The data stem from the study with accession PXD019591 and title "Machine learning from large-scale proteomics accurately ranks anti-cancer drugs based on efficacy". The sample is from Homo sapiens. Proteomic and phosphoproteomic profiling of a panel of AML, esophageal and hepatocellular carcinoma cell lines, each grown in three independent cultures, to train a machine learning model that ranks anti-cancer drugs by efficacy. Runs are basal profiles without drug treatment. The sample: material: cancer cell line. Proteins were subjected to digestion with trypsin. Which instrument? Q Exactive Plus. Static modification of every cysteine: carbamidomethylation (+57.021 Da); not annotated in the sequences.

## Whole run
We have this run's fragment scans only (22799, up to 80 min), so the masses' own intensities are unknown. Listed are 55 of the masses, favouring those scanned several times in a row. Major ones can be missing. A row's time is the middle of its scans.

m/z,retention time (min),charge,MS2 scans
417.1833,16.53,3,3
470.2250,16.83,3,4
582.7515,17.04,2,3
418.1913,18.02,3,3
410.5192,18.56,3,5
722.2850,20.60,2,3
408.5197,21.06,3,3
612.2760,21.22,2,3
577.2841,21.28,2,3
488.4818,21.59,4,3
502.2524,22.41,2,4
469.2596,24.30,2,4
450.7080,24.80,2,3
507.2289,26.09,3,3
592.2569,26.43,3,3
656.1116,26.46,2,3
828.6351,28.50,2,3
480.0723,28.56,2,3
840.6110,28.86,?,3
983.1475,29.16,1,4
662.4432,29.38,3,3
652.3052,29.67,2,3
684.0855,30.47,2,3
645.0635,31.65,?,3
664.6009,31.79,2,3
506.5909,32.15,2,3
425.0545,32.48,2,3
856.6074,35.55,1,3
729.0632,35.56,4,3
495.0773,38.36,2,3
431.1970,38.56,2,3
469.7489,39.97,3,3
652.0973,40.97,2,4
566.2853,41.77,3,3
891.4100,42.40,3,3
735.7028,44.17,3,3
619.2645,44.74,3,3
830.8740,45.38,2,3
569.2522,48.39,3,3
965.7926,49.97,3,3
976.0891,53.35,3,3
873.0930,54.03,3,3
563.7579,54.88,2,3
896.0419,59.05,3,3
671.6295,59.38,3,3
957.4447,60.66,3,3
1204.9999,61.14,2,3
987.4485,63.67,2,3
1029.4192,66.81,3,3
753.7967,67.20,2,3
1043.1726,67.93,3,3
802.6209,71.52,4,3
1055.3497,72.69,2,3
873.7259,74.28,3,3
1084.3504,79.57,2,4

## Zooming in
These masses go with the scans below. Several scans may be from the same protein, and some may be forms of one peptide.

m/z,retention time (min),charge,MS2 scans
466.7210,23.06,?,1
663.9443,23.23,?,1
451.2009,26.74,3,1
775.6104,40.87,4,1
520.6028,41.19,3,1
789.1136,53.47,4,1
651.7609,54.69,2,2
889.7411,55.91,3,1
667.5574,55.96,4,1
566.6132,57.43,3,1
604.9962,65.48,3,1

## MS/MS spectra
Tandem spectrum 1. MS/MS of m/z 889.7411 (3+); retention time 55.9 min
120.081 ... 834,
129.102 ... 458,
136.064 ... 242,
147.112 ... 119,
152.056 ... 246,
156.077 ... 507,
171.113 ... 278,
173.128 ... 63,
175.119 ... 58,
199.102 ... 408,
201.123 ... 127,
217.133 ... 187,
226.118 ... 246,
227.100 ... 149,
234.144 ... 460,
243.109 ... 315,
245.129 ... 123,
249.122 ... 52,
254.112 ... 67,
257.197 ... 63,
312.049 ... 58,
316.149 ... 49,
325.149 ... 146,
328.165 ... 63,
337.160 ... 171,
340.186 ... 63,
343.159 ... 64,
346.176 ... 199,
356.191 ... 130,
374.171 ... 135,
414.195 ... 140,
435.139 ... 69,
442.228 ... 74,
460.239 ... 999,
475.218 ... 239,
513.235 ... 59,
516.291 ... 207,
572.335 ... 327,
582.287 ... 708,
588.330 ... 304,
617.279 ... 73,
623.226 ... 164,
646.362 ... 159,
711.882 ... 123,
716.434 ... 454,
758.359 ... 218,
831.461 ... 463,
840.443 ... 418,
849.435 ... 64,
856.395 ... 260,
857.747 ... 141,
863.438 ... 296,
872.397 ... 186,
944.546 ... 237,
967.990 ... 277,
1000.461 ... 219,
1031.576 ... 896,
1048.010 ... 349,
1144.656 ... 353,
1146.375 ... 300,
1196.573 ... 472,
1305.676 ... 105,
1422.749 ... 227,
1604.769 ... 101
Suggested sequence: TPFECS[+79.9663]QSEVMFLSLDKKPESK
How sure: low
Competing matches: TPFECSQS[+79.9663]EVMFLSLDKKPESK (low)
From: Interleukin-1 receptor-associated kinase 3 (IRAK3, Q9Y616)
Fragment ions (first sequence): F immonium at 120.081, y1-H2O at 129.102, y1 at 147.112, a2 at 171.113, int. LS-CO at 173.128, int. LS at 201.123, int. PF-CO at 217.133, int. PE at 227.100, y2 at 234.144, int. PF at 245.129, int. KK at 257.197, int. SEV at 316.149, b3-H2O at 328.165, b3 at 346.176, int. PFE at 374.171, y4-H2O at 442.228, y4 at 460.239, b4 at 475.218, y9 2+ at 516.291, y5 at 588.330, y11 2+ at 646.362, y12 2+ at 711.882, y6 at 716.434, y7 at 831.461, y8 at 944.546, y17-H3PO4 2+ at 967.990, y9 at 1031.576, y18-H3PO4 2+ at 1048.010, y10 at 1144.656, b9 at 1146.375, y12 at 1422.749

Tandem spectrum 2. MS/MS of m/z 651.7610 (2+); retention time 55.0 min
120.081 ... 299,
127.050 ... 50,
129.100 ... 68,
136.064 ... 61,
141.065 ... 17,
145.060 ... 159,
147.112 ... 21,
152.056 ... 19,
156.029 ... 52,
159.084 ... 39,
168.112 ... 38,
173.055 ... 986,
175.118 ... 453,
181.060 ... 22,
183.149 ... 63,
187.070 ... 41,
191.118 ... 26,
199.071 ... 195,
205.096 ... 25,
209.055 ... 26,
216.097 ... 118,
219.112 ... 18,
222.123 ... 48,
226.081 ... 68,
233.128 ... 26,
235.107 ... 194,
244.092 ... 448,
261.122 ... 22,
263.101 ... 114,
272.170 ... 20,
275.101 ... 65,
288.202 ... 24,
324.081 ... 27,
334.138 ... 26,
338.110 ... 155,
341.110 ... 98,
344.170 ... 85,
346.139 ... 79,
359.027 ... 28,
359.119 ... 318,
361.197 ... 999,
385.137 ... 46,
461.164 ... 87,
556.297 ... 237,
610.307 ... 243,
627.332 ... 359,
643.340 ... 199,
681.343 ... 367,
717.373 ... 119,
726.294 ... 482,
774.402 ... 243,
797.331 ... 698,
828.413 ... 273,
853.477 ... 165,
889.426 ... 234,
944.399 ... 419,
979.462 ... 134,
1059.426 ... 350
Suggested sequence: ENDFFNS[+79.9663]PPR
How sure: high
From: Putative RRN3-like protein RRN3P2 (RRN3P2, A6NIE6) (or a close relative)
Fragment ions: F immonium at 120.081, y1 at 175.118, a2 at 216.097, b2-H2O at 226.081, b2 at 244.092, y2 at 272.170, b3-H2O at 341.110, b3 at 359.119, y6 at 797.331, y7 at 944.399, y8 at 1059.426

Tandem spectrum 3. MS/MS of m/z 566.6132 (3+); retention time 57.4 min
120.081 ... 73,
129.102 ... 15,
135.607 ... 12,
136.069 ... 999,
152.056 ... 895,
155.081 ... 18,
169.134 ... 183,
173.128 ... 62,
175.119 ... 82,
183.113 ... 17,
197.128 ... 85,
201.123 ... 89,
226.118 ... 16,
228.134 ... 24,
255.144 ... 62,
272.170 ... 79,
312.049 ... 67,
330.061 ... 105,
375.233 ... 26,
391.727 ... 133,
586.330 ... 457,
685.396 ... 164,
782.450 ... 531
Suggested sequence: NLSGST[+79.9663]LYPVSNIPR
How sure: very low
Competing matches: NLS[+79.9663]GSTLYPVSNIPR (very low); NLSGS[+79.9663]TLYPVSNIPR (very low); NLSGSTLY[+79.9663]PVSNIPR (very low)
From: DNA-binding protein RFX7 (RFX7, Q2KHR2)
Fragment ions (first sequence): y1 at 175.119, b2 at 228.134, y2-NH3 at 255.144, y2 at 272.170, y7 2+ at 391.727, y5 at 586.330, y6 at 685.396, y7 at 782.450

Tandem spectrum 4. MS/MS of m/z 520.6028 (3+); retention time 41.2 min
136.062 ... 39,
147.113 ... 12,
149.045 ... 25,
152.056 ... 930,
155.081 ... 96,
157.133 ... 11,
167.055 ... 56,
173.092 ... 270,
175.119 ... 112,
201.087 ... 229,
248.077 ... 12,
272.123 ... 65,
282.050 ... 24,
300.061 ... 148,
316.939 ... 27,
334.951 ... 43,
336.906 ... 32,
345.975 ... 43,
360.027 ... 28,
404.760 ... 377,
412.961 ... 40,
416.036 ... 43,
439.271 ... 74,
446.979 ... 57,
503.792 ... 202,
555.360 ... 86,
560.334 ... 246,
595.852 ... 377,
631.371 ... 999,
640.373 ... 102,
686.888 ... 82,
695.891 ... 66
Suggested sequence: AEAALES[+79.9663]PRPALVR
How sure: high
From: Na(+)/H(+) exchange regulatory cofactor NHE-RF1 (NHERF1, O14745)
Fragment ions: a2 at 173.092, y1 at 175.119, b2 at 201.087, b3 at 272.123, y7 2+ at 404.760, y8-H3PO4 2+ at 439.271, y9-H3PO4 2+ at 503.792, y5 at 555.360, y10-H3PO4 2+ at 560.334, y11-H3PO4 2+ at 595.852, y12-H3PO4 2+ at 631.371, y13-H3PO4 2+ at 695.891

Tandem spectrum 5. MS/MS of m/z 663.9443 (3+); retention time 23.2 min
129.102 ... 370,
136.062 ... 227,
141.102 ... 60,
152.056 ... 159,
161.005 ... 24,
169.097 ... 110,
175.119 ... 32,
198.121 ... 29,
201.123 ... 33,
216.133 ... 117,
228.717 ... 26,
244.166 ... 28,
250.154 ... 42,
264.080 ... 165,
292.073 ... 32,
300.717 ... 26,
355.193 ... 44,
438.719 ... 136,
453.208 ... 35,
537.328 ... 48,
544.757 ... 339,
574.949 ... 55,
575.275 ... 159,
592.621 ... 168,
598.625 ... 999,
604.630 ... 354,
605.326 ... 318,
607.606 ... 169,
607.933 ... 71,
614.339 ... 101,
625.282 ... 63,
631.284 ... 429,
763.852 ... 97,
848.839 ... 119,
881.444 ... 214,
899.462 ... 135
Suggested sequence: APVSGS[+79.9663]RS[+79.9663]PDREASGSGGR
How sure: low
Competing matches: APVS[+79.9663]GSRS[+79.9663]PDREASGSGGR (very low); APVS[+79.9663]GS[+79.9663]RSPDREASGSGGR (very low)
From: NF-kappa-B-activating protein (NKAP, Q8N5F7)
Fragment ions (first sequence): a2 at 141.102, b2 at 169.097, y1 at 175.119, b3-H2O at 250.154, b4 at 355.193, y9 2+ at 438.719, y11 2+ at 544.757, precursor-H3PO4 3+ at 631.284

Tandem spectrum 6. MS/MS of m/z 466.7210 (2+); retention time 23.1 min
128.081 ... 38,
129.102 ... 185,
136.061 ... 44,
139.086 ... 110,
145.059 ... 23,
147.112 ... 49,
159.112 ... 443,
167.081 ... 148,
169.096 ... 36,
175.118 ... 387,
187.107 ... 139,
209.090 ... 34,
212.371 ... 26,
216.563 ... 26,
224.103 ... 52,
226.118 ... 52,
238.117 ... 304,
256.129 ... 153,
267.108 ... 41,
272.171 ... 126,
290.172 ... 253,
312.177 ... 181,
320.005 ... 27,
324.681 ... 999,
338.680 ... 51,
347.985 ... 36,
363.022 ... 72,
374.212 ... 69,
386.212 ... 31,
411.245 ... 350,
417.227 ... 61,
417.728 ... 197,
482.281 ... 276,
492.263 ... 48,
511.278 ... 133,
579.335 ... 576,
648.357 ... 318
Suggested sequence: SVS[+79.9663]PAVHR
How sure: high
From: DNA-binding protein RFX7 (RFX7, Q2KHR2)
Fragment ions: a2 at 159.112, b2-H2O at 169.096, y1 at 175.118, b2 at 187.107, b3-H3PO4 at 256.129, y5 2+ at 290.172, y2 at 312.177, y6-H3PO4 2+ at 324.681, y7-H3PO4 2+ at 374.212, y3 at 411.245, precursor-H3PO4 2+ at 417.728, y4 at 482.281, y5 at 579.335, y6-H3PO4 at 648.357

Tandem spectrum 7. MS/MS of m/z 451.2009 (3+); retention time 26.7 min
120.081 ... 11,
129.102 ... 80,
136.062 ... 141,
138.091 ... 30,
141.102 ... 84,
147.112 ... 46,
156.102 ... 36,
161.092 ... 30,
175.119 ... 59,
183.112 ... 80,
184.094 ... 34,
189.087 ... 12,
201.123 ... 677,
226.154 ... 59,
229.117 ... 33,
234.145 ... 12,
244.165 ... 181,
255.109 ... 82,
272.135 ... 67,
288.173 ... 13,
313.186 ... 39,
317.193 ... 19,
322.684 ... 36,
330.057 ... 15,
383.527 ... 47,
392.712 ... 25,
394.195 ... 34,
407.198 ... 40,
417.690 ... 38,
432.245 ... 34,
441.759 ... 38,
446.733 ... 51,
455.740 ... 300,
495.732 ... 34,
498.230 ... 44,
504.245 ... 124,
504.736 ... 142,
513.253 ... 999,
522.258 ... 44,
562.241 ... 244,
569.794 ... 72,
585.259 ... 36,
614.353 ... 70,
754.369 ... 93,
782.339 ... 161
Suggested sequence: DLDRPESQS[+79.9663]PK
How sure: fairly high
Competing matches: DLDRPES[+79.9663]QSPK (very low)
From: General transcription factor 3C polypeptide 2 (GTF3C2, Q8WUA4)
Fragment ions (first sequence): y1-H2O at 129.102, y1 at 147.112, a2 at 201.123, y2-H2O at 226.154, b2 at 229.117, y2 at 244.165, int. DR at 272.135, y3-H3PO4 at 313.186, y8-H3PO4 2+ at 455.740, int. DRPE at 498.230, y9-H3PO4 2+ at 513.253, y9 2+ at 562.241, y10-H3PO4 2+ at 569.794, y7-H3PO4 at 754.369

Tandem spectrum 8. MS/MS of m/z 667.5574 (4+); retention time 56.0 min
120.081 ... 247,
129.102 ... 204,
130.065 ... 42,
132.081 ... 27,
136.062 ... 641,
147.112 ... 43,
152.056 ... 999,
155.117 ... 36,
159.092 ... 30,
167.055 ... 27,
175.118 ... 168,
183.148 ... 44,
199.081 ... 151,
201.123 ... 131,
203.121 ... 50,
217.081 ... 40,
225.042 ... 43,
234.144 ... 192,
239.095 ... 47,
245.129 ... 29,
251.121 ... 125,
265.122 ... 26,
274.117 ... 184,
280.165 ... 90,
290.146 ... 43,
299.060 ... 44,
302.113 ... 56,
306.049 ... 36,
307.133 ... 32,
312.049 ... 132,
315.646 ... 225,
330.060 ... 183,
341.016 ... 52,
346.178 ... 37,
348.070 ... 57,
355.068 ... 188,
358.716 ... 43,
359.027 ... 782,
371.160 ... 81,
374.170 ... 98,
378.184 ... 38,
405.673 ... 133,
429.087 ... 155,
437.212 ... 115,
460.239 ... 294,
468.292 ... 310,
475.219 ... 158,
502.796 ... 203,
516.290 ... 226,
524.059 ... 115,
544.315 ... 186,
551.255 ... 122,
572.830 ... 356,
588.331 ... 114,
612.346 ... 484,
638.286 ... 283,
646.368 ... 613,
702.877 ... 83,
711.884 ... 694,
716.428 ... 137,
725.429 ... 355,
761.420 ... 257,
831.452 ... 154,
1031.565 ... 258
Suggested sequence: TPFECS[+79.9663]QSEVMFLSLDKKPESK
How sure: low
Competing matches: TPFECSQS[+79.9663]EVMFLSLDKKPESK (very low); T[+79.9663]PFECSQSEVMFLSLDKKPESK (very low)
From: Interleukin-1 receptor-associated kinase 3 (IRAK3, Q9Y616)
Fragment ions (first sequence): F immonium at 120.081, y1-H2O at 129.102, y1 at 147.112, y2 at 234.144, b3 at 346.178, y6 2+ at 358.716, int. PFE at 374.170, int. VMF at 378.184, y4 at 460.239, b4 at 475.219, y9 2+ at 516.290, y10 2+ at 572.830, y5 at 588.331, y11 2+ at 646.368, y12-H2O 2+ at 702.877, y12 2+ at 711.884, y6 at 716.428, y13 2+ at 761.420, y7 at 831.452, y9 at 1031.565

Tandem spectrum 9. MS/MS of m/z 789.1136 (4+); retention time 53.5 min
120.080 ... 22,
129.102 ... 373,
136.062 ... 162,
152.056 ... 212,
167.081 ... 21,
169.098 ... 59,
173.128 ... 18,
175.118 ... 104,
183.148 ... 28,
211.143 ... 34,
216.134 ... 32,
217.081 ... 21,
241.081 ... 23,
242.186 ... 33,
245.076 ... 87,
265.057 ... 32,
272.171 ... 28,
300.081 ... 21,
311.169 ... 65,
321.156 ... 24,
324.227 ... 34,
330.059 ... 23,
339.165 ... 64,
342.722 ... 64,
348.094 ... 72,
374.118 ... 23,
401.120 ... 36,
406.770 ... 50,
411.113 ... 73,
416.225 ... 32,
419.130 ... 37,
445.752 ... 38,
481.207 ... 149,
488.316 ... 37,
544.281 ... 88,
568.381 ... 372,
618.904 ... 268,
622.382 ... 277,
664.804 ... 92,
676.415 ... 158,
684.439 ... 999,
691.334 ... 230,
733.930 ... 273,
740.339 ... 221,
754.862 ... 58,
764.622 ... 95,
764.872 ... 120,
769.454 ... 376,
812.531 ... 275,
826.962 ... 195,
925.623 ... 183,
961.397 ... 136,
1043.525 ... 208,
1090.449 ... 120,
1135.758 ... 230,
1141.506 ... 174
Suggested sequence: KSKDEEEDEES[+79.9663]DDADDTPILKPVSLLR
How sure: high
From: Histone acetyltransferase KAT6A (KAT6A, Q92794)
Fragment ions: y1 at 175.118, int. PI-CO at 183.148, int. PI at 211.143, b2 at 216.134, int. DT at 217.081, int. LK at 242.186, int. DE at 245.076, int. PIL at 324.227, y6 2+ at 342.722, int. DEE at 374.118, y7 2+ at 406.770, b8 2+ at 481.207, y4 at 488.316, y10 2+ at 568.381, y11 2+ at 618.904, y12 2+ at 676.415, y6 at 684.439, y13 2+ at 733.930, precursor-H3PO4 4+ at 764.622, precursor-H3PO4 4+ M+1 at 764.872, y14 2+ at 769.454, y7 at 812.531, y15 2+ at 826.962, y8 at 925.623, b9 at 1090.449, y10 at 1135.758

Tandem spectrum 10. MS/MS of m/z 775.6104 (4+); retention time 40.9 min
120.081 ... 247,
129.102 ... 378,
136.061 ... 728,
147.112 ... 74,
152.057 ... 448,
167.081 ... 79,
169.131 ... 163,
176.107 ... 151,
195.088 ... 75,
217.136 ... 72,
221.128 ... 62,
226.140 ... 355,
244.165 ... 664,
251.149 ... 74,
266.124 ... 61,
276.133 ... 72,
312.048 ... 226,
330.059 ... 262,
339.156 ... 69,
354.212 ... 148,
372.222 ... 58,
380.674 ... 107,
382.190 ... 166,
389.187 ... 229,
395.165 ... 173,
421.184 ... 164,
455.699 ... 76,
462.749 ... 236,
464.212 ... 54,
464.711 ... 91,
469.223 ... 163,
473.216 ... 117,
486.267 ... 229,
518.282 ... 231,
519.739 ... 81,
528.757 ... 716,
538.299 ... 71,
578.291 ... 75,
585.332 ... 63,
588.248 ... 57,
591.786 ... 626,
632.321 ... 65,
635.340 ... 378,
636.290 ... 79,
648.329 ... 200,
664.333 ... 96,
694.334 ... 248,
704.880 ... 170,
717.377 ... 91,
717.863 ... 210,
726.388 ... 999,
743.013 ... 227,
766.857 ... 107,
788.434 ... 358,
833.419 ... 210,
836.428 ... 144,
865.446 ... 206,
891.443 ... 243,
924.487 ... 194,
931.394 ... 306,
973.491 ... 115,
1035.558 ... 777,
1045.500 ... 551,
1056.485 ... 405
Suggested sequence: MIHSPQM[+15.9949]SQFQSLTHQS[+79.9663]PPQQNVQPK
How sure: low
Competing matches: MIHSPQM[+15.9949]S[+79.9663]QFQSLTHQSPPQQNVQPK (very low); MIHSPQM[+15.9949]SQFQS[+79.9663]LTHQSPPQQNVQPK (very low); MIHSPQM[+15.9949]SQFQSLT[+79.9663]HQSPPQQNVQPK (very low)
From: Bromodomain-containing protein 4 (BRD4, O60885)
Fragment ions (first sequence): F immonium at 120.081, y1-H2O at 129.102, y1 at 147.112, a2 at 217.136, y2 at 244.165, b6-NH3 2+ at 339.156, y3-H2O at 354.212, y3 at 372.222, b3 at 382.190, b7 2+ at 421.184, b8-H2O 2+ at 455.699, b4 at 469.223, y9 2+ at 518.282, y5 at 585.332, int. PQM[+15.9949]SQ at 588.248, b6 at 694.334, y17-H3PO4 2+ at 973.491, y9 at 1035.558

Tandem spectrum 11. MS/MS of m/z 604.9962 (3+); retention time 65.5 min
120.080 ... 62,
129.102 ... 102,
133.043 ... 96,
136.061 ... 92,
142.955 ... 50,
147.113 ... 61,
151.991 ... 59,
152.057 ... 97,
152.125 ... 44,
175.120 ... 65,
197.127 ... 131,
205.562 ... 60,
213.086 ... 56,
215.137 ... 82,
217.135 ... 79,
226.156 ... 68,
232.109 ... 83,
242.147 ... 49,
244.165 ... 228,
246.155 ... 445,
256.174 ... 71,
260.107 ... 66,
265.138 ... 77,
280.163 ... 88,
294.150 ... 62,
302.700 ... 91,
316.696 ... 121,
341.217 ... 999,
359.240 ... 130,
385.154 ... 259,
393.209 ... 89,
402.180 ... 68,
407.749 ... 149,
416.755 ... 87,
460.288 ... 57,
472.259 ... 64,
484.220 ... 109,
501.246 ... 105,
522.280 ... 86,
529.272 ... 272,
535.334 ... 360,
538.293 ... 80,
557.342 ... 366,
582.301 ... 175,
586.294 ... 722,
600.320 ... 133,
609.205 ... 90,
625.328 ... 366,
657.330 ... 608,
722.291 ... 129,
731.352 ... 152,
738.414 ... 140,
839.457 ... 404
Suggested sequence: RVPLS[+79.9663]PLSLLAGPADAR
How sure: fairly high
From: CREB-regulated transcription coactivator 2 (CRTC2, Q53ET0)
Fragment ions: b2-NH3 2+ at 120.080, y1 at 175.120, int. LAG at 242.147, y2 at 246.155, b2 at 256.174, y5 2+ at 265.138, b6-H3PO4 2+ at 316.696, b8-H3PO4 2+ at 416.755, b9 2+ at 522.280, y5 at 529.272, b5-H3PO4 at 535.334, y6 at 586.294, y7 at 657.330

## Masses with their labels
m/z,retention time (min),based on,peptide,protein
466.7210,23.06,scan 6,SVS[+79.9663]PAVHR,RFX7
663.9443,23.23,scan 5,APVSGS[+79.9663]RS[+79.9663]PDREASGSGGR (site uncertain),NKAP
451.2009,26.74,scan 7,DLDRPESQS[+79.9663]PK (site uncertain),GTF3C2
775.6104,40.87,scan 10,MIHSPQM[+15.9949]SQFQSLTHQS[+79.9663]PPQQNVQPK (site uncertain),BRD4
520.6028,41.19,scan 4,AEAALES[+79.9663]PRPALVR,NHERF1
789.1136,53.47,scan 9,KSKDEEEDEES[+79.9663]DDADDTPILKPVSLLR,KAT6A
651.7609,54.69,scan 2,ENDFFNS[+79.9663]PPR,RRN3P2 (or a close relative)
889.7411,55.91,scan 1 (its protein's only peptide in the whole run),TPFECS[+79.9663]QSEVMFLSLDKKPESK (site uncertain),IRAK3 (rests on one peptide)
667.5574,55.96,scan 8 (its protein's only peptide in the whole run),TPFECS[+79.9663]QSEVMFLSLDKKPESK (site uncertain),IRAK3 (rests on one peptide)
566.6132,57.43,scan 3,NLSGST[+79.9663]LYPVSNIPR (site uncertain),RFX7
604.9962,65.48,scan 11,RVPLS[+79.9663]PLSLLAGPADAR,CRTC2

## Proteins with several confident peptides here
- Scans 3 and 6: 2 peptides of DNA-binding protein RFX7 (RFX7, Q2KHR2). These scans cover residues 1166-1173 and 1176-1190 of its 1460 residues.